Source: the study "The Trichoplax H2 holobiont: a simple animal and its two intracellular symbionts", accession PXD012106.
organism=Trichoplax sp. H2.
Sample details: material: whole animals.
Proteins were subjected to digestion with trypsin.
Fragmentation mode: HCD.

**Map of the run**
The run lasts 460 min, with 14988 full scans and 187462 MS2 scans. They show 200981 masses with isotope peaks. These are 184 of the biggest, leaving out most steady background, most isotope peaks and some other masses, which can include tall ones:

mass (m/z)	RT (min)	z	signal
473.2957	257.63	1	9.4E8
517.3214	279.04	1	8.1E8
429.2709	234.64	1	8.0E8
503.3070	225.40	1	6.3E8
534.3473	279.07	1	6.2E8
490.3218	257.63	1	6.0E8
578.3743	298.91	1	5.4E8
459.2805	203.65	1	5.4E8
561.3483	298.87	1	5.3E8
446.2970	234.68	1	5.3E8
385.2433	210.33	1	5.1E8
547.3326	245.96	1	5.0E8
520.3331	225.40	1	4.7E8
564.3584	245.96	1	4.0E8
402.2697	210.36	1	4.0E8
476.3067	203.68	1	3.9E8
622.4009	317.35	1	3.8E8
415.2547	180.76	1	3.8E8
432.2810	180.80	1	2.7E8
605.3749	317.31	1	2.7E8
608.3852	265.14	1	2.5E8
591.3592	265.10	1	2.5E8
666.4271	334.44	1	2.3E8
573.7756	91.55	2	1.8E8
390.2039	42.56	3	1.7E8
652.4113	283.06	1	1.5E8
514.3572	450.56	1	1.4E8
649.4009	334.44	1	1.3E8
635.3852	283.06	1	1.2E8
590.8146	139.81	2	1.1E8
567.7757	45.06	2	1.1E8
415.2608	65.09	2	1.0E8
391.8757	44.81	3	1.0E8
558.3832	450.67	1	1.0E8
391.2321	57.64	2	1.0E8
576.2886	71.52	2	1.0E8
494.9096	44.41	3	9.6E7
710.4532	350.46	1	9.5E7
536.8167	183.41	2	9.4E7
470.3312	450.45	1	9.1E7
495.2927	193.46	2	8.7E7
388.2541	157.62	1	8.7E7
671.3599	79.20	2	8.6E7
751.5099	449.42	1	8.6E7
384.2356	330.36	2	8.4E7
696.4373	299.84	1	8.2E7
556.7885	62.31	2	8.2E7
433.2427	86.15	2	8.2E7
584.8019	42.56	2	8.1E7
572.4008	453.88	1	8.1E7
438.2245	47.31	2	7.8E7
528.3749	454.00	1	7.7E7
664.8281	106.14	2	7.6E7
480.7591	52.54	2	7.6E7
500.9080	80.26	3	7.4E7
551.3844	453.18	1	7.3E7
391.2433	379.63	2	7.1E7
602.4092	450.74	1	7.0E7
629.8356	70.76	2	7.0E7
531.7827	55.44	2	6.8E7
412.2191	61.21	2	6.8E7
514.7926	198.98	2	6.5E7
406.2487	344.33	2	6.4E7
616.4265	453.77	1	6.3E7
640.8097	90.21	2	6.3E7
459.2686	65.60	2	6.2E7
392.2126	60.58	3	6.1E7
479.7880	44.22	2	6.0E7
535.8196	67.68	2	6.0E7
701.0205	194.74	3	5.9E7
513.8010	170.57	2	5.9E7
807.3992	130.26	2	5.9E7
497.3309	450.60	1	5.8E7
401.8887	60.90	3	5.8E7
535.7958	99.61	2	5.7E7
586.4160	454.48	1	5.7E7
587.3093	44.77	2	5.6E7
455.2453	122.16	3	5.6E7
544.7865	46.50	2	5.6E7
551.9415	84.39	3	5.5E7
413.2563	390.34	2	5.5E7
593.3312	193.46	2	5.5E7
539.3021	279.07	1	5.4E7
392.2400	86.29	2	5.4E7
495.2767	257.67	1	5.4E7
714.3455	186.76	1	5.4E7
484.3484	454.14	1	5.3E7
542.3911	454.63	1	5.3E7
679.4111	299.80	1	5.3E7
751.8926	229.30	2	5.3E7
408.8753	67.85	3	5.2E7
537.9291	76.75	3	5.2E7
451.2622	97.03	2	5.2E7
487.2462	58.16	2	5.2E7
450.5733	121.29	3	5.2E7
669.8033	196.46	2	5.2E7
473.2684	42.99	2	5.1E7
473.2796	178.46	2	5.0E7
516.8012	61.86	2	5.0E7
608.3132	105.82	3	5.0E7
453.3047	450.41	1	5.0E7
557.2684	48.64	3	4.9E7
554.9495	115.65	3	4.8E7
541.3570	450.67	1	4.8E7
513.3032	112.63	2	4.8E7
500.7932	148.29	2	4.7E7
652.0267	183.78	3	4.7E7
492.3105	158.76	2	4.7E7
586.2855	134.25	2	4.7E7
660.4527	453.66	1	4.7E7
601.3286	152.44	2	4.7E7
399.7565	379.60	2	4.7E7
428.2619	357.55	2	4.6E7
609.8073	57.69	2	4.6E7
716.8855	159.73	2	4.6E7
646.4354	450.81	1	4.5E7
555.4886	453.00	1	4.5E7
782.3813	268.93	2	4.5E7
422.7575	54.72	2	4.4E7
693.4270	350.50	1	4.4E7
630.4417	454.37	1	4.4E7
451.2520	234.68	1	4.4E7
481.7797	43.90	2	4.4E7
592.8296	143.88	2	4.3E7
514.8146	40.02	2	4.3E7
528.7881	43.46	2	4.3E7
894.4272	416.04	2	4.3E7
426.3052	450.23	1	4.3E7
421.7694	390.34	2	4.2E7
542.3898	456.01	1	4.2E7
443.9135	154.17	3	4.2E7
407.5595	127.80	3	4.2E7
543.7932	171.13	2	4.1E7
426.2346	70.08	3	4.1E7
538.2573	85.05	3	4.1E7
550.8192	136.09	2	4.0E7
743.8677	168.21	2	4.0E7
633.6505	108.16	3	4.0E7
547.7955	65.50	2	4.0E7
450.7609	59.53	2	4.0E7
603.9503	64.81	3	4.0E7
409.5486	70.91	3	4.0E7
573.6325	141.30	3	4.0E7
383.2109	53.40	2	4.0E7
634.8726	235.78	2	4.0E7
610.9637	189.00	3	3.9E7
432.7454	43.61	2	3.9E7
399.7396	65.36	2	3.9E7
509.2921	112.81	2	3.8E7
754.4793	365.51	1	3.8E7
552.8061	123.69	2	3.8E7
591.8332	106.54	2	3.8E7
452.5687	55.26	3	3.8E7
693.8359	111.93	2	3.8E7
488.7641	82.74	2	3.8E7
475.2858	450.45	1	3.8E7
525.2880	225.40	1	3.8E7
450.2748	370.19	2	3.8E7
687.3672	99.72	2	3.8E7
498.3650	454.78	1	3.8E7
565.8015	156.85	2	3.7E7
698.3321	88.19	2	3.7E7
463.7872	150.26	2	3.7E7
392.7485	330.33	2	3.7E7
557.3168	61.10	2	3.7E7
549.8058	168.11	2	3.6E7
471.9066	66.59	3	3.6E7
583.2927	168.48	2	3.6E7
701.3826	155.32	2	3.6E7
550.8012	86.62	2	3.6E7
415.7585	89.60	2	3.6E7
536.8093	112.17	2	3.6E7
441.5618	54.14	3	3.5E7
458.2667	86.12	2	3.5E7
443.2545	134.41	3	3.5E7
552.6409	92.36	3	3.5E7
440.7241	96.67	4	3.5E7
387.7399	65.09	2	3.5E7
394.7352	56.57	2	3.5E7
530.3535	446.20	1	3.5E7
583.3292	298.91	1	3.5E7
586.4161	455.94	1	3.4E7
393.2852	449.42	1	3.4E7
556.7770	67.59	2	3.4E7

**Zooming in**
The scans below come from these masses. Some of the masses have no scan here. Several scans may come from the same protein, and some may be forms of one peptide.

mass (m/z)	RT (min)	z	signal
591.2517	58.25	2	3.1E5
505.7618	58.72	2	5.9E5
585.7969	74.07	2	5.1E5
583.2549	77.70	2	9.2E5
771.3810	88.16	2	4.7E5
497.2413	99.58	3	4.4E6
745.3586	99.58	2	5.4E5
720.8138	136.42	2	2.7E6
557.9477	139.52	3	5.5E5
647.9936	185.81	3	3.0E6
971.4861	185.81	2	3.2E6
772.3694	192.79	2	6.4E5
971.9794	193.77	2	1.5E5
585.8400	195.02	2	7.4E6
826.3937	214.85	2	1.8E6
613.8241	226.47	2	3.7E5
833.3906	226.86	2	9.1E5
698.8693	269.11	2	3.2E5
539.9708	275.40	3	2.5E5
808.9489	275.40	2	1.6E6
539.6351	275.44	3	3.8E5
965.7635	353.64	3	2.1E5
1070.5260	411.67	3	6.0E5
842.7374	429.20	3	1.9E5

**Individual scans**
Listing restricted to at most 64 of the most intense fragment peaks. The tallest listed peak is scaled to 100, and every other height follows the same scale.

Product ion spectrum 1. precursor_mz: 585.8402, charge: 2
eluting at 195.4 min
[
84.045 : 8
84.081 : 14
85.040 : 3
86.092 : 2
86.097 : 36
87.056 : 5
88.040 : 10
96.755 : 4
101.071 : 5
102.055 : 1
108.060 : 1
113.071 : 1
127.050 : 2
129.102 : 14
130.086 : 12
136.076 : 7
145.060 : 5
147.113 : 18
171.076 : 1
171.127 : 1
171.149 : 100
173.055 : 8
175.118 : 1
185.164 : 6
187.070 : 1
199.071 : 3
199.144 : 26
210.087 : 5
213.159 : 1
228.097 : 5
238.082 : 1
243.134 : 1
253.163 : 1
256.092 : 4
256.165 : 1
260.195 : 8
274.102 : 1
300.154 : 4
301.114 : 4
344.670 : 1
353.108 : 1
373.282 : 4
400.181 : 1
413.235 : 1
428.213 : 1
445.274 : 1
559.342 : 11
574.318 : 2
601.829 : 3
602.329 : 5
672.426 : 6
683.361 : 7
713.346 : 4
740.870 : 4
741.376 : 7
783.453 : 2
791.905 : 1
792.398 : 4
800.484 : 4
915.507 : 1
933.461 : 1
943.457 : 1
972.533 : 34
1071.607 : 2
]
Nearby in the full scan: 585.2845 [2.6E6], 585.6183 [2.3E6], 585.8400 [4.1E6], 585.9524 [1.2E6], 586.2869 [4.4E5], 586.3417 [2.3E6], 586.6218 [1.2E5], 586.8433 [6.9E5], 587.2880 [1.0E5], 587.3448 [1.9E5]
Candidate: VVGDQIGELIK
Confidence: firm, 99%
Protein: PLAT domain-containing protein (TRIADDRAFT_64060, B3S1S4, Trichoplax adhaerens)
Annotated peaks: 147.113 -> y_1 +K | 260.195 -> y_2 +I | 373.282 -> y_3 +L | 559.342 -> y_5 +GE | 672.426 -> y_6 +I | 800.484 -> y_7 +Q | 915.507 -> y_8 +D | 972.533 -> y_9 +G | 1071.607 -> y_10 +V | 199.144 -> b_2 +VV | 256.165 -> b_3 +G | 129.102 -> y_1-H2O | 130.086 -> y_1-NH3 | 783.453 -> y_7-NH3 | 171.149 -> a_2 | 187.070 -> int. GE | 243.134 -> int. EL | 300.154 -> int. IGE | 301.114 -> int. GDQ | 400.181 -> int. VGDQ | 413.235 -> int. IGEL | 428.213 -> int. QIGE | 84.045 -> Imm-E-H2O | 84.081 -> Imm-K-NH3 | 86.097 -> Imm-L/I | 88.040 -> Imm-D | 101.071 -> Imm-Q | 102.055 -> Imm-E
Likely co-fragmented peptide: DGTDYIRPFDEANIK (3+, m/z 585.28): 173.055 -> b_2 | 274.102 -> b_3 | 445.274 -> y_4 | 574.318 -> y_5 | 933.461 -> y_8

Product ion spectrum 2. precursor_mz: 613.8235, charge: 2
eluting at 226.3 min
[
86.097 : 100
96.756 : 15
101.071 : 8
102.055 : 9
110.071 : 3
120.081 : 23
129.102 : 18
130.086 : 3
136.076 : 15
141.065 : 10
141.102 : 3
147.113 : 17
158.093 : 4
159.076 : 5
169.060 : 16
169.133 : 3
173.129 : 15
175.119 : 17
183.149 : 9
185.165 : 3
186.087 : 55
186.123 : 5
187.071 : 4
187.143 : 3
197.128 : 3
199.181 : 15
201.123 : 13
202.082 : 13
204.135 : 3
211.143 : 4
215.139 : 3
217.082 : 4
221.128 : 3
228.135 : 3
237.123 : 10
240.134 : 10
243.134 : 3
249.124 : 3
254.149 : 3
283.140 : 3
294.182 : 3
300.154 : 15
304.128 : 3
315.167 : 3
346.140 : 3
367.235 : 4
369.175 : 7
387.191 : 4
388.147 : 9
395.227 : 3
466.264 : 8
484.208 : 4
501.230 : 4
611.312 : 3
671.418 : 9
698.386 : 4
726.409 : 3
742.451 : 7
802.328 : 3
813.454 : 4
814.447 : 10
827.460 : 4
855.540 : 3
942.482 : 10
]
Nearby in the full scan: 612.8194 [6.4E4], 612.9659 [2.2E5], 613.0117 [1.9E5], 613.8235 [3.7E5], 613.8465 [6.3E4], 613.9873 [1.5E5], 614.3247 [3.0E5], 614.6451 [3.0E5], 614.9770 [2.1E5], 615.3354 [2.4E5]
Candidate: ANVDTFIATFK
Confidence: firm, 99%
Protein: Ethanolamine-phosphate phospho-lyase (TRIADDRAFT_33925, B3SDH4, Trichoplax adhaerens)
Annotated peaks: 147.113 -> y_1 +K | 294.182 -> y_2 +F | 395.227 -> y_3 +T | 466.264 -> y_4 +A | 726.409 -> y_6 +FI | 827.460 -> y_7 +T | 942.482 -> y_8 +D | 186.087 -> b_2 +AN | 501.230 -> b_5 +VDT | 129.102 -> y_1-H2O | 130.086 -> y_1-NH3 | 169.060 -> b_2-NH3 | 484.208 -> b_5-NH3 | 158.093 -> a_2 | 217.082 -> int. DT | 221.128 -> int. TF-CO | 249.124 -> int. TF | 86.097 -> Imm-L/I | 120.081 -> Imm-F

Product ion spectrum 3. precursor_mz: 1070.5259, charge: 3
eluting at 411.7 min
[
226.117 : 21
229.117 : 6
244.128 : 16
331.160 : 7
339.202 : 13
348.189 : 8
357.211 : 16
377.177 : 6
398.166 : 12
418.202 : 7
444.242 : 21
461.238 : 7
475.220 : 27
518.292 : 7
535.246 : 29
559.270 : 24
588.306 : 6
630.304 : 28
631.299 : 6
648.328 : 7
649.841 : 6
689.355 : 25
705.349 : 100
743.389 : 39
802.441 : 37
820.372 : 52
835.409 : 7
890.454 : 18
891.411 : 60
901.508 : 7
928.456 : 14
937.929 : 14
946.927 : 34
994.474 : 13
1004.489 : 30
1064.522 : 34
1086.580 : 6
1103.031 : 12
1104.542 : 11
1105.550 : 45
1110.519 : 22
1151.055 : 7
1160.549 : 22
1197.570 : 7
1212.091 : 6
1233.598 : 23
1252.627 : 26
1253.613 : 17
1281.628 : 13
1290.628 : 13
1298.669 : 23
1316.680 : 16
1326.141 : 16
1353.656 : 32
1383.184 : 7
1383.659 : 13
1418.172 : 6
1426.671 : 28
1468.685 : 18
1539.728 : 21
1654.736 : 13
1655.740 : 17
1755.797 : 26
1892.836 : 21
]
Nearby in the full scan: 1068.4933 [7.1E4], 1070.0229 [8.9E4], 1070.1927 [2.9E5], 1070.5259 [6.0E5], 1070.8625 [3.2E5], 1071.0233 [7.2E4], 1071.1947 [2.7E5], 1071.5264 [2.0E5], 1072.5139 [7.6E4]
Candidate: LDKSDALFVDVIHTDADTFTLADGLGTSDR selected as M+1
Confidence: firm, 99%
Protein: PLAT domain-containing protein (TRIADDRAFT_64060, B3S1S4, Trichoplax adhaerens)
Annotated peaks: 377.177 -> y_3 +SDR | 535.246 -> y_5 +GT | 648.328 -> y_6 +L | 705.349 -> y_7 +G | 820.372 -> y_8 +D | 891.411 -> y_9 +A | 1004.489 -> y_10 +L | 1105.550 -> y_11 +T | 1252.627 -> y_12 +F | 1353.656 -> y_13 +T | 1468.685 -> y_14 +D | 1539.728 -> y_15 +A | 1654.736 -> y_16 +D | 1755.797 -> y_17 +T | 1892.836 -> y_18 +H | 946.927 -> y_18^2+ | 1110.519 -> y_21^2+ +DVI | 1233.598 -> y_23^2+ +FV | 1426.671 -> y_27^2+ | 229.117 -> b_2 +LD | 357.211 -> b_3 +K | 444.242 -> b_4 +S | 559.270 -> b_5 +D | 630.304 -> b_6 +A | 743.389 -> b_7 +L | 890.454 -> b_8 +F | 1104.542 -> b_10 +VD | 835.409 -> b_15^2+ | 928.456 -> b_17^2+ +AD | 1103.031 -> b_20^2+ +TFT | 631.299 -> y_6-NH3 | 937.929 -> y_18-H2O^2+ | 994.474 -> y_19-H2O^2+ | 1281.628 -> y_24-NH3^2+ | 1418.172 -> y_27-NH3^2+ | 339.202 -> b_3-H2O | 649.841 -> b_12-H2O^2+ | 1151.055 -> b_21-NH3^2+ | 1064.522 -> p-NH3^3+ | 244.128 -> int. DK | 331.160 -> int. DKS | 461.238 -> int. FVDV | 1655.740 -> y_16 13C

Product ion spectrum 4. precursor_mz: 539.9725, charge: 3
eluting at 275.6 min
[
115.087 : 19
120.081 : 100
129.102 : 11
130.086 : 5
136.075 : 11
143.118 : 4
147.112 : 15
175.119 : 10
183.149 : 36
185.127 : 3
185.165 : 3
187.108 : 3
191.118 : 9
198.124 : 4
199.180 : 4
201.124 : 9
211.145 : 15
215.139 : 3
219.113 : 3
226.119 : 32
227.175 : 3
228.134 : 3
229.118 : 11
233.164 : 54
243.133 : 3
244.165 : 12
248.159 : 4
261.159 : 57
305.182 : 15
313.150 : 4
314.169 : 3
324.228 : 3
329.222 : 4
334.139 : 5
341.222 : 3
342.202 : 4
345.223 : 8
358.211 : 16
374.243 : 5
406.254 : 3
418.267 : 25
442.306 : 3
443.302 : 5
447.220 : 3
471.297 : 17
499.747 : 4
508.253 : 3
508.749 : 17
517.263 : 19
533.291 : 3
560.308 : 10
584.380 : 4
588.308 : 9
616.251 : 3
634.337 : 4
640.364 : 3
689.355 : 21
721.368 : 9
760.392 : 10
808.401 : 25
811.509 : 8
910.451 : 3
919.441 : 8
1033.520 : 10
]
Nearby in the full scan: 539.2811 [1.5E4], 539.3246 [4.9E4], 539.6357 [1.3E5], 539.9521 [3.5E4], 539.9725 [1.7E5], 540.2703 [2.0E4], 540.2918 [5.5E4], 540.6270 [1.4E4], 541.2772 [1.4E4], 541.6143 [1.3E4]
Candidate: FLIPLPQSSTDIGTK selected as M+1
Confidence: good, 90%
Protein: PLAT domain-containing protein (TRIADDRAFT_64060, B3S1S4, Trichoplax adhaerens)
Annotated peaks: 147.112 -> y_1 +K | 248.159 -> y_2 +T | 305.182 -> y_3 +G | 418.267 -> y_4 +I | 533.291 -> y_5 +D | 634.337 -> y_6 +T | 721.368 -> y_7 +S | 808.401 -> y_8 +S | 1033.520 -> y_10 +PQ | 517.263 -> y_10^2+ | 261.159 -> b_2 +FL | 374.243 -> b_3 +I | 471.297 -> b_4 +P | 584.380 -> b_5 +L | 129.102 -> y_1-H2O | 130.086 -> y_1-NH3 | 201.124 -> y_4-NH3^2+ | 919.441 -> y_9-NH3 | 508.253 -> y_10-H2O^2+ | 508.749 -> y_10-NH3^2+ | 233.164 -> a_2 | 443.302 -> a_4 | 183.149 -> int. IP-CO | 198.124 -> int. PQ-CO | 199.180 -> int. LI-CO | 211.145 -> int. IP | 226.119 -> int. PQ | 227.175 -> int. LI | 229.118 -> int. DI | 313.150 -> int. PQS | 324.228 -> int. LIP | 120.081 -> Imm-F

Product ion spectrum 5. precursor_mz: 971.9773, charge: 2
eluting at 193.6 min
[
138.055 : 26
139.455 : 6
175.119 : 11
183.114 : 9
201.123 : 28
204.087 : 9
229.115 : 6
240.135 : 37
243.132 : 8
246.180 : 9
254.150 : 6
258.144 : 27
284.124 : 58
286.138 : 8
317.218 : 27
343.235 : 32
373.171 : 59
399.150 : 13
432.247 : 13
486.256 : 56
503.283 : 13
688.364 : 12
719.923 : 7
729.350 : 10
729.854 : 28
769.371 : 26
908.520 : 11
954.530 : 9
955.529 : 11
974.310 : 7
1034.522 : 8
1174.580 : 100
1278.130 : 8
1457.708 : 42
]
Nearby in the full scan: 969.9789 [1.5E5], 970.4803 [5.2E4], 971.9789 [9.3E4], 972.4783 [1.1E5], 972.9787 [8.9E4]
Candidate: ISGLDPADPNFQGQAN[+0.9840]AVK
Confidence: firm, 99%
Protein: PLAT domain-containing protein (TRIADDRAFT_64060, B3S1S4, Trichoplax adhaerens)
Annotated peaks: 246.180 -> y_2 +VK | 317.218 -> y_3 +A | 432.247 -> y_4 +N[+0.9840] | 503.283 -> y_5 +A | 688.364 -> y_7 +GQ | 1174.580 -> y_11 | 1457.708 -> y_14 +PAD | 729.350 -> y_14^2+ | 201.123 -> b_2 +IS | 258.144 -> b_3 +G | 486.256 -> b_5 +LD | 769.371 -> b_8 +PAD | 183.114 -> b_2-H2O | 240.135 -> b_3-H2O | 284.124 -> int. DPA | 286.138 -> int. GLD | 373.171 -> int. SGLD | 399.150 -> int. DPAD

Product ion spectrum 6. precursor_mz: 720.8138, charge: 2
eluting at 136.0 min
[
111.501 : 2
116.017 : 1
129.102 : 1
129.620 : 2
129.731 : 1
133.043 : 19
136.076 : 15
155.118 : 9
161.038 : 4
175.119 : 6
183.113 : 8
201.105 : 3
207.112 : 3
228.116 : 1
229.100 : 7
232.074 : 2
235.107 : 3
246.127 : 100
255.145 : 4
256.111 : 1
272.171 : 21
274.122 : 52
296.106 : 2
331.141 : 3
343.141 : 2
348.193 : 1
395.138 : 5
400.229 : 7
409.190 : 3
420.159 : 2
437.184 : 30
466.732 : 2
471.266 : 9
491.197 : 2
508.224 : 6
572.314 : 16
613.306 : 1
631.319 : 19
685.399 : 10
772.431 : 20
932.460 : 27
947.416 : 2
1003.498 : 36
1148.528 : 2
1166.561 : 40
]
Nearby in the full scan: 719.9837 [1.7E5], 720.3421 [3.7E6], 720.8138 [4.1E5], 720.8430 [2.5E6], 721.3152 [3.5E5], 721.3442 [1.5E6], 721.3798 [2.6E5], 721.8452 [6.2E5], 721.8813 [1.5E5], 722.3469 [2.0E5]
Candidate: LGC[+57.0215]YSNDPPFDR
Confidence: good, 90%
Protein: PLAT domain-containing protein (TRIADDRAFT_64060, B3S1S4, Trichoplax adhaerens)
Annotated peaks: 175.119 -> y_1 +R | 631.319 -> y_5 | 947.416 -> y_8 +SND | 331.141 -> b_3 +LGC[+57.0215] | 613.306 -> y_5-H2O | 133.043 -> Imm-C(cam) | 136.076 -> Imm-Y
Likely co-fragmented peptide: C[+57.0215]LYAC[+57.0215]SLTAQPR (2+, m/z 720.34): 272.171 -> y_2 | 274.122 -> b_2 | 400.229 -> y_3 | 437.184 -> b_3 | 471.266 -> y_4 | 508.224 -> b_4 | 572.314 -> y_5 | 685.399 -> y_6 | 772.431 -> y_7 | 932.460 -> y_8 | 1003.498 -> y_9 | 1166.561 -> y_10

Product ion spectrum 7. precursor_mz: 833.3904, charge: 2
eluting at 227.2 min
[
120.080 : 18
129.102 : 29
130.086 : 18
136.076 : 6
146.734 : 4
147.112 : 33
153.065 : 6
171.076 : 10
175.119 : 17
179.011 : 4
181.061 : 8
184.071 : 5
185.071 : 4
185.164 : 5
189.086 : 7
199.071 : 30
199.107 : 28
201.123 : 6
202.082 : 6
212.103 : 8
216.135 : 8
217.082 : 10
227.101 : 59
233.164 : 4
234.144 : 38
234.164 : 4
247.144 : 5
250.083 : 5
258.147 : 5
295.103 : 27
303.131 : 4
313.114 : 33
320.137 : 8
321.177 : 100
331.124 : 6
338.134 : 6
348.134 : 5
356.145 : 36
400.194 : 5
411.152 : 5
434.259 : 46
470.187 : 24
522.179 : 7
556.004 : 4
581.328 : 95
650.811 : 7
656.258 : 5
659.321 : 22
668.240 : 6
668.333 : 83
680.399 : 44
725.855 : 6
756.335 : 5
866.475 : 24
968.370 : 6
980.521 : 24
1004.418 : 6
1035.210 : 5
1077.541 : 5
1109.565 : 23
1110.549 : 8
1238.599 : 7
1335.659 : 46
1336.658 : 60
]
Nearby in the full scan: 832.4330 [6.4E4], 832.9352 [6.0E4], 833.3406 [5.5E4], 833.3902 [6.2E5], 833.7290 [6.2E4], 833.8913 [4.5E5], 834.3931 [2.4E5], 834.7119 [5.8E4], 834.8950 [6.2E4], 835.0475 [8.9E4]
Candidate: ESNPEENWVFLSSK
Confidence: firm, 99%
Protein: GDP-L-fucose synthase (TRIADDRAFT_14880, B3RSB0, Trichoplax adhaerens)
Annotated peaks: 147.112 -> y_1 +K | 234.144 -> y_2 +S | 321.177 -> y_3 +S | 434.259 -> y_4 +L | 581.328 -> y_5 +F | 680.399 -> y_6 +V | 866.475 -> y_7 +W | 980.521 -> y_8 +N | 1109.565 -> y_9 +E | 1238.599 -> y_10 +E | 1335.659 -> y_11 +P | 668.333 -> y_11^2+ | 217.082 -> b_2 +ES | 331.124 -> b_3 +N | 129.102 -> y_1-H2O | 130.086 -> y_1-NH3 | 216.135 -> y_2-H2O | 659.321 -> y_11-H2O^2+ | 199.071 -> b_2-H2O | 313.114 -> b_3-H2O | 411.152 -> b_4-NH3 | 968.370 -> b_8-H2O | 189.086 -> a_2 | 303.131 -> a_3 | 184.071 -> int. SN-H2O | 199.107 -> int. PE-CO | 201.123 -> int. LS | 202.082 -> int. SN | 212.103 -> int. NP | 227.101 -> int. PE | 247.144 -> int. VF | 338.134 -> int. PEE-H2O | 356.145 -> int. PEE | 470.187 -> int. NPEE | 120.080 -> Imm-F | 1336.658 -> y_11 13C

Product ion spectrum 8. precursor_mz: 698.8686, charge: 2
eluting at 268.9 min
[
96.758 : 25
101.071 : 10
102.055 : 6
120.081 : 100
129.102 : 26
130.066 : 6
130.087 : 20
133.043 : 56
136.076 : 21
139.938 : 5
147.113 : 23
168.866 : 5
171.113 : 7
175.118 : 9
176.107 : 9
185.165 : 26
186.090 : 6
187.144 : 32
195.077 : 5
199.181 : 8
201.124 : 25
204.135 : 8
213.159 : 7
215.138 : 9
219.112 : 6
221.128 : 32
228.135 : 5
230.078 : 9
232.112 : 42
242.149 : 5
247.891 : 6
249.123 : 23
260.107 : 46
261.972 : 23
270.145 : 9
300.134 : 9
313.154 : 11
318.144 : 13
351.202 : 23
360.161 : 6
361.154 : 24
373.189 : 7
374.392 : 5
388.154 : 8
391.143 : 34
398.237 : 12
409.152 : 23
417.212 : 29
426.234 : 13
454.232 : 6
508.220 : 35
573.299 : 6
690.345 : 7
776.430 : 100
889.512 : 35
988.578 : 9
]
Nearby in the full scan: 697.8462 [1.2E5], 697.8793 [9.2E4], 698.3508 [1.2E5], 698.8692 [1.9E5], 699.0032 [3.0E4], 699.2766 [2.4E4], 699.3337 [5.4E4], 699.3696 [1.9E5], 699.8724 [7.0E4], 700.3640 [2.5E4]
Candidate: FTC[+57.0215]VIPTNIFGK
Confidence: firm, 99%
Protein: GDP-L-fucose synthase (TRIADDRAFT_14880, B3RSB0, Trichoplax adhaerens)
Annotated peaks: 147.113 -> y_1 +K | 204.135 -> y_2 +G | 351.202 -> y_3 +F | 776.430 -> y_7 | 889.512 -> y_8 +I | 988.578 -> y_9 +V | 249.123 -> b_2 +FT | 409.152 -> b_3 +C[+57.0215] | 508.220 -> b_4 +V | 129.102 -> y_1-H2O | 130.087 -> y_1-NH3 | 391.143 -> b_3-H2O | 221.128 -> a_2 | 690.345 -> p-NH3^2+ | 185.165 -> int. VI-CO | 213.159 -> int. VI | 228.135 -> int. NI | 232.112 -> int. C[+57.0215]V-CO | 260.107 -> int. C[+57.0215]V | 361.154 -> int. TC[+57.0215]V | 373.189 -> int. C[+57.0215]VI | 426.234 -> int. IPTN | 573.299 -> int. PTNIF | 120.081 -> Imm-F | 133.043 -> Imm-C(cam)

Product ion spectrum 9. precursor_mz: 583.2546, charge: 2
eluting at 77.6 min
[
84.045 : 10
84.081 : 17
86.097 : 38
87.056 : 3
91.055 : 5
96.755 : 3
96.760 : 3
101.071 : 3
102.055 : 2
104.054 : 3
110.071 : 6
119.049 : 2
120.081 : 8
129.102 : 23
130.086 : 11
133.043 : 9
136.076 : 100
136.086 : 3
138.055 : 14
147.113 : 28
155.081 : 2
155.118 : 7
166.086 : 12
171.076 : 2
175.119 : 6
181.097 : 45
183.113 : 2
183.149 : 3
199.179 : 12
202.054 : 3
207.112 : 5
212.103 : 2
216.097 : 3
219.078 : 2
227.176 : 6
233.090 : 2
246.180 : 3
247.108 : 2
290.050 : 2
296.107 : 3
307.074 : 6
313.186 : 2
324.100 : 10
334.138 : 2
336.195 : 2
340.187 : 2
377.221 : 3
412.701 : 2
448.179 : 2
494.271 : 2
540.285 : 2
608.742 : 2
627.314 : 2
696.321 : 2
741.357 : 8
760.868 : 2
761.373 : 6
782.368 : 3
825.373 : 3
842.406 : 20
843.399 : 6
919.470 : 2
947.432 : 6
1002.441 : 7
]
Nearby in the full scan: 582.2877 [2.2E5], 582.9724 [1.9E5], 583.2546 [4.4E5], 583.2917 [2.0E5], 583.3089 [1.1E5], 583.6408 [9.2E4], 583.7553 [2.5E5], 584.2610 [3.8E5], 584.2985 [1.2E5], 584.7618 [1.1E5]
Candidate: YC[+57.0215]TNSYMVK
Confidence: firm, 99%
Protein: PLAT domain-containing protein (TRIADDRAFT_64060, B3S1S4, Trichoplax adhaerens)
Annotated peaks: 147.113 -> y_1 +K | 246.180 -> y_2 +V | 377.221 -> y_3 +M | 540.285 -> y_4 +Y | 627.314 -> y_5 +S | 741.357 -> y_6 +N | 842.406 -> y_7 +T | 1002.441 -> y_8 +C[+57.0215] | 324.100 -> b_2 +YC[+57.0215] | 129.102 -> y_1-H2O | 130.086 -> y_1-NH3 | 825.373 -> y_7-NH3 | 412.701 -> y_7-H2O^2+ | 296.107 -> a_2 | 84.081 -> Imm-K-NH3 | 87.056 -> Imm-N | 104.054 -> Imm-M | 133.043 -> Imm-C(cam) | 136.076 -> Imm-Y

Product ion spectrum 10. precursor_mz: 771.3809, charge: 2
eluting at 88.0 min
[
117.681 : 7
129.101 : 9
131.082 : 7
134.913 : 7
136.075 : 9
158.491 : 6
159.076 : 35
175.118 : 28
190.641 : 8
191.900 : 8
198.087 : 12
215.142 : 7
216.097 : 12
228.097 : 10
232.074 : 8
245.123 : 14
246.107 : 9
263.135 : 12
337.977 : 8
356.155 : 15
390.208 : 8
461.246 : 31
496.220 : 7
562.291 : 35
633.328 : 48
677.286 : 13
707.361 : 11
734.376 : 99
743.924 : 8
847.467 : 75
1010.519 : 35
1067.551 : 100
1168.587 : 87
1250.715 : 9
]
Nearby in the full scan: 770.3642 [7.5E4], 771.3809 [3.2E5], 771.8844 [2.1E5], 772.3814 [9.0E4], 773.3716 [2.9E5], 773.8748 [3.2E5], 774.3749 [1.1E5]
Candidate: TGSQTGYLTATANTR
Confidence: firm, 99%
Protein: PLAT domain-containing protein (TRIADDRAFT_64060, B3S1S4, Trichoplax adhaerens)
Annotated peaks: 175.118 -> y_1 +R | 390.208 -> y_3 +NT | 461.246 -> y_4 +A | 562.291 -> y_5 +T | 633.328 -> y_6 +A | 734.376 -> y_7 +T | 847.467 -> y_8 +L | 1010.519 -> y_9 +Y | 1067.551 -> y_10 +G | 1168.587 -> y_11 +T | 159.076 -> b_2 +TG | 246.107 -> b_3 +S | 228.097 -> b_3-H2O | 356.155 -> b_4-H2O | 677.286 -> b_7-H2O | 131.082 -> a_2 | 198.087 -> int. SQ-H2O | 216.097 -> int. SQ | 136.075 -> Imm-Y

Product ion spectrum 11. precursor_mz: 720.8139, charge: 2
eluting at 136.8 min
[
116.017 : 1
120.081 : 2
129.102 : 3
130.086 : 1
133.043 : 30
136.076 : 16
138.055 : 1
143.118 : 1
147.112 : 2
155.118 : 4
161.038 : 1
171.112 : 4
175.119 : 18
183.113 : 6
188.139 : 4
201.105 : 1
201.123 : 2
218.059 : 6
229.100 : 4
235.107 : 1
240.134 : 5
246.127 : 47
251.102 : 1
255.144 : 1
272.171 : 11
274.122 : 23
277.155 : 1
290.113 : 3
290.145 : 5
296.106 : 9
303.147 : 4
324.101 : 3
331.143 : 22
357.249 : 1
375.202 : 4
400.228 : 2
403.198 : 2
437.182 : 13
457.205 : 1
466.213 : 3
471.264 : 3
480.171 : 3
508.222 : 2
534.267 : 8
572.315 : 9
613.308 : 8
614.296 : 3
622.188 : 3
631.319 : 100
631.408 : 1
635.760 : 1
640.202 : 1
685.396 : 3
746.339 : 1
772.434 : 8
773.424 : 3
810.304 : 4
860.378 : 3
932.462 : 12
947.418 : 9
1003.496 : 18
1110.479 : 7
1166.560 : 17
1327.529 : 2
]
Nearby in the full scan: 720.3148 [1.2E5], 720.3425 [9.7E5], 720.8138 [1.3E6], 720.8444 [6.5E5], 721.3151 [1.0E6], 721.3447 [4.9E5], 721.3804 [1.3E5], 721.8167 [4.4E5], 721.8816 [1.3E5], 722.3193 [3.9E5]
Same precursor as scan 6. Shared peaks include that scan's b_3, y_1, y_5 and y_8.
Candidate: LGC[+57.0215]YSNDPPFDR
Confidence: firm, 99%
Protein: PLAT domain-containing protein (TRIADDRAFT_64060, B3S1S4, Trichoplax adhaerens)
Annotated peaks: 175.119 -> y_1 +R | 290.145 -> y_2 +D | 534.267 -> y_4 +PF | 631.319 -> y_5 +P | 746.339 -> y_6 +D | 860.378 -> y_7 +N | 947.418 -> y_8 +S | 1110.479 -> y_9 +Y | 635.760 -> y_10^2+ +C[+57.0215] | 1327.529 -> y_11 +G | 171.112 -> b_2 +LG | 331.143 -> b_3 +C[+57.0215] | 810.304 -> b_7 | 613.308 -> y_5-H2O | 614.296 -> y_5-NH3 | 143.118 -> a_2 | 303.147 -> a_3 | 218.059 -> int. GC[+57.0215] | 251.102 -> int. YS | 296.106 -> int. C[+57.0215]Y-CO | 324.101 -> int. C[+57.0215]Y | 457.205 -> int. DPPF | 480.171 -> int. YSND | 120.081 -> Imm-F | 133.043 -> Imm-C(cam) | 136.076 -> Imm-Y
Likely co-fragmented peptide: C[+57.0215]LYAC[+57.0215]SLTAQPR (2+, m/z 720.34): 272.171 -> y_2 | 274.122 -> b_2 | 400.228 -> y_3 | 437.182 -> b_3 | 471.264 -> y_4 | 508.222 -> b_4 | 572.315 -> y_5 | 685.396 -> y_6 | 932.462 -> y_8 | 1003.496 -> y_9 | 1166.560 -> y_10

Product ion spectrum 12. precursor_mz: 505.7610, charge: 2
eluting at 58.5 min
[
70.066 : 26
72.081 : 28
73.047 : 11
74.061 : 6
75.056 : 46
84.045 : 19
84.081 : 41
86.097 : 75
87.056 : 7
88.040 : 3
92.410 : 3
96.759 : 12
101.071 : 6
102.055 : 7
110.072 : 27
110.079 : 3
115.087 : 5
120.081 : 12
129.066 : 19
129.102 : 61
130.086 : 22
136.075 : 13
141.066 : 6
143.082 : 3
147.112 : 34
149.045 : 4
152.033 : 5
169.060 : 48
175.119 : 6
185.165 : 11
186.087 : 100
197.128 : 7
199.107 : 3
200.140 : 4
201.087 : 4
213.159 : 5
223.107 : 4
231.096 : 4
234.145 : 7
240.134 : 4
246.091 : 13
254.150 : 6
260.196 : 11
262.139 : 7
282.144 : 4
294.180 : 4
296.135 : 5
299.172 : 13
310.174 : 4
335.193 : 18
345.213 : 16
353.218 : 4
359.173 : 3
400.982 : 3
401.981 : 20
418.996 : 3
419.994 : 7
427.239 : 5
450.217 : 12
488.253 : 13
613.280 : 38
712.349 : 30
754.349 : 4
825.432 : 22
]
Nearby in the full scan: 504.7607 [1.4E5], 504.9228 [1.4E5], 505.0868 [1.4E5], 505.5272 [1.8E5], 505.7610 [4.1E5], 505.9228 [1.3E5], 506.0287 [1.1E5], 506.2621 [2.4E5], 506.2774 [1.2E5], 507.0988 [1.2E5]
Candidate: GQIVYDTSK
Confidence: firm, 99%
Protein: GDP-L-fucose synthase (TRIADDRAFT_14880, B3RSB0, Trichoplax adhaerens)
Annotated peaks: 147.112 -> y_1 +K | 234.145 -> y_2 +S | 335.193 -> y_3 +T | 450.217 -> y_4 +D | 613.280 -> y_5 +Y | 712.349 -> y_6 +V | 825.432 -> y_7 +I | 186.087 -> b_2 +GQ | 299.172 -> b_3 +I | 129.102 -> y_1-H2O | 130.086 -> y_1-NH3 | 169.060 -> b_2-NH3 | 282.144 -> b_3-NH3 | 185.165 -> int. IV-CO | 213.159 -> int. IV | 72.081 -> Imm-V | 74.061 -> Imm-T | 84.045 -> Imm-Q-NH3 | 84.081 -> Imm-K-NH3 | 86.097 -> Imm-L/I | 88.040 -> Imm-D | 101.071 -> Imm-Q | 136.075 -> Imm-Y

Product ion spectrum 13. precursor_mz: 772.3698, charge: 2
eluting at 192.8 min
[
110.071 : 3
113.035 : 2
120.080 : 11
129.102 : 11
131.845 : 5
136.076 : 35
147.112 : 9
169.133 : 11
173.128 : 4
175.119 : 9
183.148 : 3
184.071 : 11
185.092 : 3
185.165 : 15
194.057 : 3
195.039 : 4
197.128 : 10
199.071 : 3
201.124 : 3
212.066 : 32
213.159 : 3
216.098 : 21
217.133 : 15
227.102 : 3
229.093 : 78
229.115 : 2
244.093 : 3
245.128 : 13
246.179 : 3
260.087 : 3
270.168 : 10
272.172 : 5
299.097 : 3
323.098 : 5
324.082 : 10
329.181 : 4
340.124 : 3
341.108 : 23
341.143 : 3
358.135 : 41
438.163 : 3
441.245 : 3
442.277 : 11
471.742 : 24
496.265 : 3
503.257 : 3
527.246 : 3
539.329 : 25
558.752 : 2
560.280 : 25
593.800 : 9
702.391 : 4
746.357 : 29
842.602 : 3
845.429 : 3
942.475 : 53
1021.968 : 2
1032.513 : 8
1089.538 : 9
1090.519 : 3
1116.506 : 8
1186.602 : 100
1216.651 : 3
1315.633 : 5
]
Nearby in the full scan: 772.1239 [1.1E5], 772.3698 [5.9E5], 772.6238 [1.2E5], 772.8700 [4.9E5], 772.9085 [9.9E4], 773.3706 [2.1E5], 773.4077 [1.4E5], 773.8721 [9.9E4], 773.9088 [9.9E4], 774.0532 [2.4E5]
Candidate: NNEPFPVWGSGSPR
Confidence: firm, 99%
Protein: GDP-L-fucose synthase (TRIADDRAFT_14880, B3RSB0, Trichoplax adhaerens)
Annotated peaks: 175.119 -> y_1 +R | 272.172 -> y_2 +P | 503.257 -> y_5 +SGS | 560.280 -> y_6 +G | 746.357 -> y_7 +W | 845.429 -> y_8 +V | 942.475 -> y_9 +P | 471.742 -> y_9^2+ | 1089.538 -> y_10 +F | 1186.602 -> y_11 +P | 593.800 -> y_11^2+ | 1315.633 -> y_12 +E | 229.093 -> b_2 +NN | 358.135 -> b_3 +E | 212.066 -> b_2-NH3 | 340.124 -> b_3-H2O | 341.108 -> b_3-NH3 | 438.163 -> b_4-NH3 | 169.133 -> int. PV-CO | 185.092 -> int. SP | 197.128 -> int. PV | 216.098 -> int. NE-CO | 217.133 -> int. PF-CO | 227.102 -> int. EP | 244.093 -> int. NE | 245.128 -> int. PF | 341.143 -> int. NEP | 120.080 -> Imm-F

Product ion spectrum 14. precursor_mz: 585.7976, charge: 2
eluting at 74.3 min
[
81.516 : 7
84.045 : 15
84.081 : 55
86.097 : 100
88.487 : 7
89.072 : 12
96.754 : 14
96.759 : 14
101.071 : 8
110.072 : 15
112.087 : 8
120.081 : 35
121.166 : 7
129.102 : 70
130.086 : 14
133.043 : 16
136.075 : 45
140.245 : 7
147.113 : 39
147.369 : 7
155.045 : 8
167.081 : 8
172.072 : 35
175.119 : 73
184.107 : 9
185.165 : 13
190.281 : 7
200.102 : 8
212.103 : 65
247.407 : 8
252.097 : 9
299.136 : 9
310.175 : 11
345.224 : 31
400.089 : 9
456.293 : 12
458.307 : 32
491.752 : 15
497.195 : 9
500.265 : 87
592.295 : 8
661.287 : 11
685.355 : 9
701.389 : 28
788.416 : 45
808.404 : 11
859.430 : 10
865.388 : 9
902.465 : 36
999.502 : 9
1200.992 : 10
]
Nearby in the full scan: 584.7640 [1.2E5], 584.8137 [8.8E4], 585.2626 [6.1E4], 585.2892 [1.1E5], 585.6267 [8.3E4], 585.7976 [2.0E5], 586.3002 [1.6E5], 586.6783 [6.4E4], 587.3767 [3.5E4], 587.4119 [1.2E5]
Candidate: GNPNSNELGIR
Confidence: firm, 99%
Protein: Ethanolamine-phosphate phospho-lyase (TRIADDRAFT_33925, B3SDH4, Trichoplax adhaerens)
Annotated peaks: 175.119 -> y_1 +R | 345.224 -> y_3 +GI | 458.307 -> y_4 +L | 701.389 -> y_6 +NE | 788.416 -> y_7 +S | 902.465 -> y_8 +N | 500.265 -> y_9^2+ +P | 172.072 -> b_2 +GN | 491.752 -> y_9-NH3^2+ | 155.045 -> b_2-NH3 | 252.097 -> b_3-NH3 | 865.388 -> b_9-H2O | 184.107 -> int. NP-CO | 212.103 -> int. NP | 299.136 -> int. PNS | 84.045 -> Imm-E-H2O | 86.097 -> Imm-L/I | 112.087 -> Imm-R-NH3

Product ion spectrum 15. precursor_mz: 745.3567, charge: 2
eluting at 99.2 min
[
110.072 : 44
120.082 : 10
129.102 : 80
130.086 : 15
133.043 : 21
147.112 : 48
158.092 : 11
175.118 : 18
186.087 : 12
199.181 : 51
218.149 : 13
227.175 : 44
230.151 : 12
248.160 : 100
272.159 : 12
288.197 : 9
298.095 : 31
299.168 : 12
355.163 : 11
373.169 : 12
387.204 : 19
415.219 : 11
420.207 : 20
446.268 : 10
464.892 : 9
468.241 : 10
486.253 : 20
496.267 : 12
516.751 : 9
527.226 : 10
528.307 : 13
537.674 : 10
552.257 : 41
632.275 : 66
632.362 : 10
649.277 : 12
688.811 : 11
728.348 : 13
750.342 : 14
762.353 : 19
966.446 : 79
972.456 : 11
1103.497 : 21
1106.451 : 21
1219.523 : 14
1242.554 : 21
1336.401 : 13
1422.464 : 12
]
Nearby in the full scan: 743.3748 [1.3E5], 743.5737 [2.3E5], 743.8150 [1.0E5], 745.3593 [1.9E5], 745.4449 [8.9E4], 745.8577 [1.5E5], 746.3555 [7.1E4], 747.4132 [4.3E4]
Candidate: IIC[+57.0215]HGFLNDGDTK
Confidence: firm, 99%
Protein: PLAT domain-containing protein (TRIADDRAFT_64060, B3S1S4, Trichoplax adhaerens)
Annotated peaks: 147.112 -> y_1 +K | 248.160 -> y_2 +T | 420.207 -> y_4 +GD | 649.277 -> y_6 +ND | 762.353 -> y_7 +L | 966.446 -> y_9 +GF | 1103.497 -> y_10 +H | 552.257 -> y_10^2+ | 632.275 -> y_11^2+ +C[+57.0215] | 688.811 -> y_12^2+ +I | 227.175 -> b_2 +II | 387.204 -> b_3 +C[+57.0215] | 728.348 -> b_6 +HGF | 1242.554 -> b_11 | 129.102 -> y_1-H2O | 130.086 -> y_1-NH3 | 230.151 -> y_2-H2O | 373.169 -> y_7-NH3^2+ | 199.181 -> a_2 | 298.095 -> int. C[+57.0215]H | 110.072 -> Imm-H | 120.082 -> Imm-F | 133.043 -> Imm-C(cam)

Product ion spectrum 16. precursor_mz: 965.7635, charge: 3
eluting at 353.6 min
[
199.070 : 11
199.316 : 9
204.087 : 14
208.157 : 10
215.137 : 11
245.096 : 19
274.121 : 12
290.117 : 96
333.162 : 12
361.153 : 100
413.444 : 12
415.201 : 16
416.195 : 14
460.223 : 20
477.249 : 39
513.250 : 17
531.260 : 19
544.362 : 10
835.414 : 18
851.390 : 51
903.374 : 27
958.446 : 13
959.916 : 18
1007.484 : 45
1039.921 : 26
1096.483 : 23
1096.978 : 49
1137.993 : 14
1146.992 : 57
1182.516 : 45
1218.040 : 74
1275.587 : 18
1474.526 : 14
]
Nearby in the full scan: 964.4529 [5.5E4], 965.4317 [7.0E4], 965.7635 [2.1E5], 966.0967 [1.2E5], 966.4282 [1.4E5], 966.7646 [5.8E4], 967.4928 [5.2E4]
Candidate: unassigned

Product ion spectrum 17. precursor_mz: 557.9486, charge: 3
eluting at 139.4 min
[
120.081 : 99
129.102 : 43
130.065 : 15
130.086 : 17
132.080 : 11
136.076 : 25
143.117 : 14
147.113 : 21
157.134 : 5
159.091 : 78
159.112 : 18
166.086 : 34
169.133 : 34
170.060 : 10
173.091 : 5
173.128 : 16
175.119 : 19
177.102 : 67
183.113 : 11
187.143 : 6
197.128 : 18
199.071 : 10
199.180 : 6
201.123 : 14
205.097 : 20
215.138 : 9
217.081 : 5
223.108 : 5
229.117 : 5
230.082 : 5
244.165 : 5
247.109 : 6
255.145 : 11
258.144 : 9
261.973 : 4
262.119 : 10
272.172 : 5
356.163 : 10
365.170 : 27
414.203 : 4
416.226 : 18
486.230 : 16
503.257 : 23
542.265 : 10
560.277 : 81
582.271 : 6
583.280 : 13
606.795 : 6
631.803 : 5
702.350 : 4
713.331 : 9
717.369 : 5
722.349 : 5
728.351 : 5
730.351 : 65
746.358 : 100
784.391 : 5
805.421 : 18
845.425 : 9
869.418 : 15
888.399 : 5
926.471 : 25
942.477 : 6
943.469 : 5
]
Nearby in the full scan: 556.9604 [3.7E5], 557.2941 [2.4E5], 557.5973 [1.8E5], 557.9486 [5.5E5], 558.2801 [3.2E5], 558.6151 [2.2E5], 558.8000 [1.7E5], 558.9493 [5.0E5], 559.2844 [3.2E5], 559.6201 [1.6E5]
Relative to scan 13, the neutral mass is about 128.10 Da heavier. Recurring here: scan 13's y_1, y_2, y_5, y_6, y_7, y_8 and y_9. Moved by the same mass: scan 13's b_3 to 486.230 (b_4 here).
Candidate: KNNEPFPVWGSGSPR
Confidence: firm, 99%
Protein: GDP-L-fucose synthase (TRIADDRAFT_14880, B3RSB0, Trichoplax adhaerens)
Annotated peaks: 175.119 -> y_1 +R | 272.172 -> y_2 +P | 416.226 -> y_4 +GS | 503.257 -> y_5 +S | 560.277 -> y_6 +G | 746.358 -> y_7 +W | 845.425 -> y_8 +V | 942.477 -> y_9 +P | 486.230 -> b_4 | 583.280 -> b_5 +P | 730.351 -> b_6 +F | 414.203 -> b_7^2+ +P | 926.471 -> b_8 +V | 255.145 -> y_2-NH3 | 542.265 -> y_6-H2O | 728.351 -> y_7-H2O | 365.170 -> y_7-NH3^2+ | 713.331 -> b_6-NH3 | 169.133 -> int. PV-CO | 197.128 -> int. PV | 120.081 -> Imm-F | 159.091 -> Imm-W

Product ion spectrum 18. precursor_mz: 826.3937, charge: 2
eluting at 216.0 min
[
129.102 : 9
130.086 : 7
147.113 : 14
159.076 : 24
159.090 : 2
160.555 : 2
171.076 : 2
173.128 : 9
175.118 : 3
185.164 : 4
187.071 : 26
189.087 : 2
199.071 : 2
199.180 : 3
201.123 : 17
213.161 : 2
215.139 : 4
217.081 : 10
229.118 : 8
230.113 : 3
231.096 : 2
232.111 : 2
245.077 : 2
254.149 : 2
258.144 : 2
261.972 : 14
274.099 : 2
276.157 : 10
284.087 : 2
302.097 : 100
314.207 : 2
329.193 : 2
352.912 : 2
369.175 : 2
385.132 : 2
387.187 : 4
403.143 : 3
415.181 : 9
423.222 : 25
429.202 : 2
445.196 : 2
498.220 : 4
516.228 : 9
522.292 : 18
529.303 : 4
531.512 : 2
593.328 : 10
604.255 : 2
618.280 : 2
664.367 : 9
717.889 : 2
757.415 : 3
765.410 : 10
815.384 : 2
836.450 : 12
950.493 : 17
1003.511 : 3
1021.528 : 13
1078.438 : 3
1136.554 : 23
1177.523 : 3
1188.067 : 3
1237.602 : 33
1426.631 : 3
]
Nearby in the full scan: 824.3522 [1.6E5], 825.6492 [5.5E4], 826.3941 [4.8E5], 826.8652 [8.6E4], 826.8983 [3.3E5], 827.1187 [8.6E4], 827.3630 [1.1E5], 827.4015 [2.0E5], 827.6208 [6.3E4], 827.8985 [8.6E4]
Candidate: DADLTDANATAAVFEK
Confidence: firm, 99%
Protein: GDP-L-fucose synthase (TRIADDRAFT_14880, B3RSB0, Trichoplax adhaerens)
Annotated peaks: 147.113 -> y_1 +K | 276.157 -> y_2 +E | 423.222 -> y_3 +F | 522.292 -> y_4 +V | 593.328 -> y_5 +A | 664.367 -> y_6 +A | 765.410 -> y_7 +T | 836.450 -> y_8 +A | 950.493 -> y_9 +N | 1021.528 -> y_10 +A | 1136.554 -> y_11 +D | 1237.602 -> y_12 +T | 187.071 -> b_2 +DA | 302.097 -> b_3 +D | 415.181 -> b_4 +L | 516.228 -> b_5 +T | 129.102 -> y_1-H2O | 130.086 -> y_1-NH3 | 258.144 -> y_2-H2O | 1003.511 -> y_10-H2O | 284.087 -> b_3-H2O | 498.220 -> b_5-H2O | 159.076 -> a_2 | 274.099 -> a_3 | 387.187 -> a_4 | 189.087 -> int. TD-CO | 199.071 -> int. TD-H2O | 201.123 -> int. DL-CO | 215.139 -> int. LT | 217.081 -> int. TD | 229.118 -> int. DL

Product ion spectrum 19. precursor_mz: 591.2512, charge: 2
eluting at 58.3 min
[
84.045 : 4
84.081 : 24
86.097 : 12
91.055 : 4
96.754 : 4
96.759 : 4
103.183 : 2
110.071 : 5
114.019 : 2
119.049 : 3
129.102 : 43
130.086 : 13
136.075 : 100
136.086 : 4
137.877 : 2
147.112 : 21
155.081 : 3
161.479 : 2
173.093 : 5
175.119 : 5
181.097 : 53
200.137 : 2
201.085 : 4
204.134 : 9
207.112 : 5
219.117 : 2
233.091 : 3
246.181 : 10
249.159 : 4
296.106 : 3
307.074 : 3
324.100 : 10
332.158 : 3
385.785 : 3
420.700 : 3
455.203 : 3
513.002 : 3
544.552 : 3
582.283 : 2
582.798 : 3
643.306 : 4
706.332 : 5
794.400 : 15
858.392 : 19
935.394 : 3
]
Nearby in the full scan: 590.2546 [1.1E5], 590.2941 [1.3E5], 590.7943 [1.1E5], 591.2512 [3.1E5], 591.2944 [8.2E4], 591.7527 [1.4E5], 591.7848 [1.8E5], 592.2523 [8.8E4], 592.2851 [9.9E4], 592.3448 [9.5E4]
Against scan 9, this peptide measures about 15.99 Da heavier. Shared peaks include that scan's b_2, y_1 and y_2. Shifted by that mass: scan 9's y_5 to 643.306, y_7 to 858.392.
Candidate: YC[+57.0215]TNSYM[+15.9949]VK
Confidence: firm, 99%
Protein: PLAT domain-containing protein (TRIADDRAFT_64060, B3S1S4, Trichoplax adhaerens)
Annotated peaks: 147.112 -> y_1 +K | 246.181 -> y_2 +V | 643.306 -> y_5 +SYM[+15.9949] | 858.392 -> y_7 +TN | 324.100 -> b_2 +YC[+57.0215] | 129.102 -> y_1-H2O | 130.086 -> y_1-NH3 | 794.400 -> y_7-CH4SO | 420.700 -> y_7-H2O^2+ | 296.106 -> a_2 | 84.081 -> Imm-K-NH3 | 136.075 -> Imm-Y

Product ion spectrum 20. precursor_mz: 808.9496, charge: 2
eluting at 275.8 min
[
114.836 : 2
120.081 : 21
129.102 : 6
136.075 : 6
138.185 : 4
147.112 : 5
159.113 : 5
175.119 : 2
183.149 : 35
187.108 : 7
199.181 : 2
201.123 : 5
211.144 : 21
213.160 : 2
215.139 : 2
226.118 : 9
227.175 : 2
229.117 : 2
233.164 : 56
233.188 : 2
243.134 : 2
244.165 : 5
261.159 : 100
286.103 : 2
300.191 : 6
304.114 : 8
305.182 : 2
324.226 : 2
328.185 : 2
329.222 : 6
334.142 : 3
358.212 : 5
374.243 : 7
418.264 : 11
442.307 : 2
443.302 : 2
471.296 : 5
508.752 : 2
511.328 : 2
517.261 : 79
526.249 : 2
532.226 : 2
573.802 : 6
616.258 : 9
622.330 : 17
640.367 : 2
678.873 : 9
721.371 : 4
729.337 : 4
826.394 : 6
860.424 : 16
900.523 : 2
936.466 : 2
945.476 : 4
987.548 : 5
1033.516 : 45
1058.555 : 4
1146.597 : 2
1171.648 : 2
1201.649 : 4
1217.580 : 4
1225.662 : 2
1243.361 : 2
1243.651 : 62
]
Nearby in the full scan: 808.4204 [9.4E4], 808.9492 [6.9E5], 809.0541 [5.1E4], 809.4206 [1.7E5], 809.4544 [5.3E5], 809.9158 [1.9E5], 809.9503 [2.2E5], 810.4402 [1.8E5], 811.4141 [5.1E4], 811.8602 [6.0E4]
Candidate: FLIPLPQSSTDIGTK
Confidence: firm, 99%
Protein: PLAT domain-containing protein (TRIADDRAFT_64060, B3S1S4, Trichoplax adhaerens)
Annotated peaks: 147.112 -> y_1 +K | 305.182 -> y_3 +GT | 418.264 -> y_4 +I | 721.371 -> y_7 +STD | 936.466 -> y_9 +QS | 1033.516 -> y_10 +P | 517.261 -> y_10^2+ | 1146.597 -> y_11 +L | 573.802 -> y_11^2+ | 1243.651 -> y_12 +P | 622.330 -> y_12^2+ | 678.873 -> y_13^2+ +I | 261.159 -> b_2 +FL | 374.243 -> b_3 +I | 471.296 -> b_4 +P | 129.102 -> y_1-H2O | 508.752 -> y_10-NH3^2+ | 233.164 -> a_2 | 443.302 -> a_4 | 183.149 -> int. IP-CO | 199.181 -> int. LI-CO | 201.123 -> int. DI-CO | 211.144 -> int. IP | 226.118 -> int. PQ | 227.175 -> int. LI | 229.117 -> int. DI | 324.226 -> int. LIP | 616.258 -> int. PQSSTD | 120.081 -> Imm-F
Likely co-fragmented peptide: TSDLDVSFIEGPIPK (2+, m/z 809.42): 244.165 -> y_2 | 304.114 -> b_3 | 532.226 -> b_5 | 640.367 -> y_6 | 900.523 -> y_8 | 987.548 -> y_9 | 1201.649 -> y_11

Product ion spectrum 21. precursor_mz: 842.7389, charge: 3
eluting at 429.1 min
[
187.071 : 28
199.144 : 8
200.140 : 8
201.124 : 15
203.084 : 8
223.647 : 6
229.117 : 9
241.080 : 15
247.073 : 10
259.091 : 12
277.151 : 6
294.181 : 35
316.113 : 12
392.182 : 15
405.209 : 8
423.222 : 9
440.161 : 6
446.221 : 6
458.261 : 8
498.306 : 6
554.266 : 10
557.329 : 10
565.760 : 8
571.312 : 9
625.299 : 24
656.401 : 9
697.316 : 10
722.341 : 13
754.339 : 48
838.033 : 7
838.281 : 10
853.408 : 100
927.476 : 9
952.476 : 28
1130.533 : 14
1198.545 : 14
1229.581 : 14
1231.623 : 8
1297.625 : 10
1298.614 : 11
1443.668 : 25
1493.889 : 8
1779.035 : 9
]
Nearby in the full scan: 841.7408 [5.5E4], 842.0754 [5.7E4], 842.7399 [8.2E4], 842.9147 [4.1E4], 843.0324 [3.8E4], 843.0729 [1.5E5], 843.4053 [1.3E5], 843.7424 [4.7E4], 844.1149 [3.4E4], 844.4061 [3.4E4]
Candidate: GEEEEVSIKEVVDMVVEAMEFK
Confidence: firm, 99%
Protein: GDP-L-fucose synthase (TRIADDRAFT_14880, B3RSB0, Trichoplax adhaerens)
Annotated peaks: 294.181 -> y_2 +FK | 423.222 -> y_3 +E | 554.266 -> y_4 +M | 625.299 -> y_5 +A | 754.339 -> y_6 +E | 853.408 -> y_7 +V | 952.476 -> y_8 +V | 1198.545 -> y_10 +DM | 1297.625 -> y_11 +V | 927.476 -> y_16^2+ | 187.071 -> b_2 +GE | 316.113 -> b_3 +E | 1130.533 -> b_10 | 565.760 -> b_10^2+ | 1229.581 -> b_11 +V | 1443.668 -> b_13 +VD | 722.341 -> b_13^2+ | 277.151 -> y_2-NH3 | 405.209 -> y_3-H2O | 199.144 -> int. VV | 201.124 -> int. SI | 203.084 -> int. AM | 229.117 -> int. EV | 241.080 -> int. EE-H2O | 247.073 -> int. DM | 259.091 -> int. EE | 458.261 -> int. SIKE

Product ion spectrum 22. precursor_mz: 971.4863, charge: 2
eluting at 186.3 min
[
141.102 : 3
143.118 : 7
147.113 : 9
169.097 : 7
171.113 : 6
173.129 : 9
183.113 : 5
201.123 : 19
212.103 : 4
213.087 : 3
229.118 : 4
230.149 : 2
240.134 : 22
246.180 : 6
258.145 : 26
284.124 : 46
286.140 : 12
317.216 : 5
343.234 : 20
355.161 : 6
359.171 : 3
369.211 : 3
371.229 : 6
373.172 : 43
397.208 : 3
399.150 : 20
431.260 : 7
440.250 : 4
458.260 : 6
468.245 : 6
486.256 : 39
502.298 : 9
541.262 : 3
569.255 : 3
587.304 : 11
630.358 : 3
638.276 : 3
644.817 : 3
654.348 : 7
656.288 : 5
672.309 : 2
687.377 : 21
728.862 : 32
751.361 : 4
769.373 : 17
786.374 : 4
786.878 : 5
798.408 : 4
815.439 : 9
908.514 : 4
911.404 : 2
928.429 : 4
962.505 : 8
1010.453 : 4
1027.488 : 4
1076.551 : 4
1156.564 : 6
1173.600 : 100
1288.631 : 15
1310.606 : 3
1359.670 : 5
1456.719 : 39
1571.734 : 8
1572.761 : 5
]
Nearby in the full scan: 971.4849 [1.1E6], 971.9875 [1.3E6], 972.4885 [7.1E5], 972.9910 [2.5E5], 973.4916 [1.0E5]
Relative to scan 5, the neutral mass is about 0.98 Da lighter. Shared peaks include scan 5's b_2, b_3, b_5, b_8, y_2 and y_3. Shifted by that mass: scan 5's y_4 to 431.260, y_5 to 502.298, y_7 to 687.377, y_11 to 1173.600, y_14 to 1456.719.
Candidate: ISGLDPADPNFQGQANAVK
Confidence: firm, 99%
Protein: PLAT domain-containing protein (TRIADDRAFT_64060, B3S1S4, Trichoplax adhaerens)
Annotated peaks: 147.113 -> y_1 +K | 246.180 -> y_2 +V | 317.216 -> y_3 +A | 431.260 -> y_4 +N | 502.298 -> y_5 +A | 630.358 -> y_6 +Q | 687.377 -> y_7 +G | 815.439 -> y_8 +Q | 962.505 -> y_9 +F | 1076.551 -> y_10 +N | 1173.600 -> y_11 +P | 587.304 -> y_11^2+ | 1288.631 -> y_12 +D | 644.817 -> y_12^2+ | 1359.670 -> y_13 +A | 1456.719 -> y_14 +P | 728.862 -> y_14^2+ | 1571.734 -> y_15 +D | 786.374 -> y_15^2+ | 201.123 -> b_2 +IS | 258.145 -> b_3 +G | 371.229 -> b_4 +L | 486.256 -> b_5 +D | 654.348 -> b_7 +PA | 769.373 -> b_8 +D | 798.408 -> y_8-NH3 | 1156.564 -> y_11-NH3 | 183.113 -> b_2-H2O | 240.134 -> b_3-H2O | 468.245 -> b_5-H2O | 751.361 -> b_8-H2O | 173.129 -> a_2 | 230.149 -> a_3 | 343.234 -> a_4 | 458.260 -> a_5 | 141.102 -> int. PA-CO | 143.118 -> int. GL-CO | 169.097 -> int. PA | 171.113 -> int. GL | 212.103 -> int. PN | 213.087 -> int. DP | 229.118 -> int. LD | 284.124 -> int. DPA | 286.140 -> int. GLD | 359.171 -> int. PNF | 373.172 -> int. SGLD | 397.208 -> int. LDPA | 399.150 -> int. DPAD | 672.309 -> int. PNFQGQ | 786.878 -> y_15^2+ 13C

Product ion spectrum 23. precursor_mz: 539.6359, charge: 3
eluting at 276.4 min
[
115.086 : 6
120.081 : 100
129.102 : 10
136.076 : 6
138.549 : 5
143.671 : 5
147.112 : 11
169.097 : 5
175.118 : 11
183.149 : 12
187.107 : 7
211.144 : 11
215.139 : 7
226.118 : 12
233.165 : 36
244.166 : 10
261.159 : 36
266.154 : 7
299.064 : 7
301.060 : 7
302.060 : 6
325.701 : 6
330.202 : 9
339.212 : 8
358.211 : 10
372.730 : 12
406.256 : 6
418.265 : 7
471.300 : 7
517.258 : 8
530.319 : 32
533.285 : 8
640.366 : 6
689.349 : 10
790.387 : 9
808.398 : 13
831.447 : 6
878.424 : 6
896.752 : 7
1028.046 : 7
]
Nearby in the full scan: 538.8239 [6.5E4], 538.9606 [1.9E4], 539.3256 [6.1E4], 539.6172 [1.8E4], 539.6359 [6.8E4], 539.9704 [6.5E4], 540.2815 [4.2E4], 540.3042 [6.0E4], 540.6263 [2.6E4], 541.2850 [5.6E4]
The same neutral mass as scan 20, at another charge. Shared peaks include that scan's b_2, b_4, y_1, y_4 and y_10^2+.
Candidate: FLIPLPQSSTDIGTK
Confidence: firm, 99%
Protein: PLAT domain-containing protein (TRIADDRAFT_64060, B3S1S4, Trichoplax adhaerens)
Annotated peaks: 147.112 -> y_1 +K | 418.265 -> y_4 +IGT | 533.285 -> y_5 +D | 808.398 -> y_8 +SST | 517.258 -> y_10^2+ +PQ | 261.159 -> b_2 +FL | 471.300 -> b_4 +IP | 129.102 -> y_1-H2O | 790.387 -> y_8-H2O | 233.165 -> a_2 | 183.149 -> int. IP-CO | 211.144 -> int. IP | 226.118 -> int. PQ | 120.081 -> Imm-F

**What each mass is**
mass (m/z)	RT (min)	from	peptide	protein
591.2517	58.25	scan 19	YC[+57.0215]TNSYM[+15.9949]VK	PLAT domain-containing protein (B3S1S4)
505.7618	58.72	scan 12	GQIVYDTSK	GDP-L-fucose synthase (B3RSB0)
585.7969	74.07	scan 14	GNPNSNELGIR	Ethanolamine-phosphate phospho-lyase (B3SDH4)
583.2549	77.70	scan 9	YC[+57.0215]TNSYMVK	PLAT domain-containing protein (B3S1S4)
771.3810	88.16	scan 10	TGSQTGYLTATANTR	PLAT domain-containing protein (B3S1S4)
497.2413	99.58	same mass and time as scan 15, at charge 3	IIC[+57.0215]HGFLNDGDTK	PLAT domain-containing protein (B3S1S4)
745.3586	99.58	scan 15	IIC[+57.0215]HGFLNDGDTK	PLAT domain-containing protein (B3S1S4)
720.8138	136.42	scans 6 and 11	LGC[+57.0215]YSNDPPFDR	PLAT domain-containing protein (B3S1S4)
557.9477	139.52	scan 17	KNNEPFPVWGSGSPR	GDP-L-fucose synthase (B3RSB0)
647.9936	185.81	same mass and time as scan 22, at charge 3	ISGLDPADPNFQGQANAVK	PLAT domain-containing protein (B3S1S4)
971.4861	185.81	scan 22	ISGLDPADPNFQGQANAVK	PLAT domain-containing protein (B3S1S4)
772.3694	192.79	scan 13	NNEPFPVWGSGSPR	GDP-L-fucose synthase (B3RSB0)
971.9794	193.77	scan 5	ISGLDPADPNFQGQAN[+0.9840]AVK	PLAT domain-containing protein (B3S1S4)
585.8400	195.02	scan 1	VVGDQIGELIK	PLAT domain-containing protein (B3S1S4)
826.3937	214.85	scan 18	DADLTDANATAAVFEK	GDP-L-fucose synthase (B3RSB0)
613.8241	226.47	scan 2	ANVDTFIATFK	Ethanolamine-phosphate phospho-lyase (B3SDH4)
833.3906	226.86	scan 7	ESNPEENWVFLSSK	GDP-L-fucose synthase (B3RSB0)
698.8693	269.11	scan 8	FTC[+57.0215]VIPTNIFGK	GDP-L-fucose synthase (B3RSB0)
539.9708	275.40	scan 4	FLIPLPQSSTDIGTK selected as M+1	PLAT domain-containing protein (B3S1S4)
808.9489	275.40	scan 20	FLIPLPQSSTDIGTK	PLAT domain-containing protein (B3S1S4)
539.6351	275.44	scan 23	FLIPLPQSSTDIGTK	PLAT domain-containing protein (B3S1S4)
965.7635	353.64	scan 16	unlabelled	-
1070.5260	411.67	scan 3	LDKSDALFVDVIHTDADTFTLADGLGTSDR selected as M+1	PLAT domain-containing protein (B3S1S4)
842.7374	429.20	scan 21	GEEEEVSIKEVVDMVVEAMEFK	GDP-L-fucose synthase (B3RSB0)

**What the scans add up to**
- Scans 1, 3, 4, 5, 6, 9, 10, 11, 15, 19, 20, 22 and 23: 8 peptides of PLAT domain-containing protein (TRIADDRAFT_64060, B3S1S4, Trichoplax adhaerens). These scans cover residues 35-61, 96-108, 137-162, 196-244 and 359-367 of its 475 residues.
- Scans 2 and 14: 2 peptides of Ethanolamine-phosphate phospho-lyase (TRIADDRAFT_33925, B3SDH4, Trichoplax adhaerens). These scans cover residues 203-213 and 446-456 of its 464 residues.
- Scans 7, 8, 12, 13, 17, 18 and 21: 7 peptides of GDP-L-fucose synthase (TRIADDRAFT_14880, B3RSB0, Trichoplax adhaerens). These scans cover residues 21-50, 155-166, 190-204 and 235-265 of its 311 residues.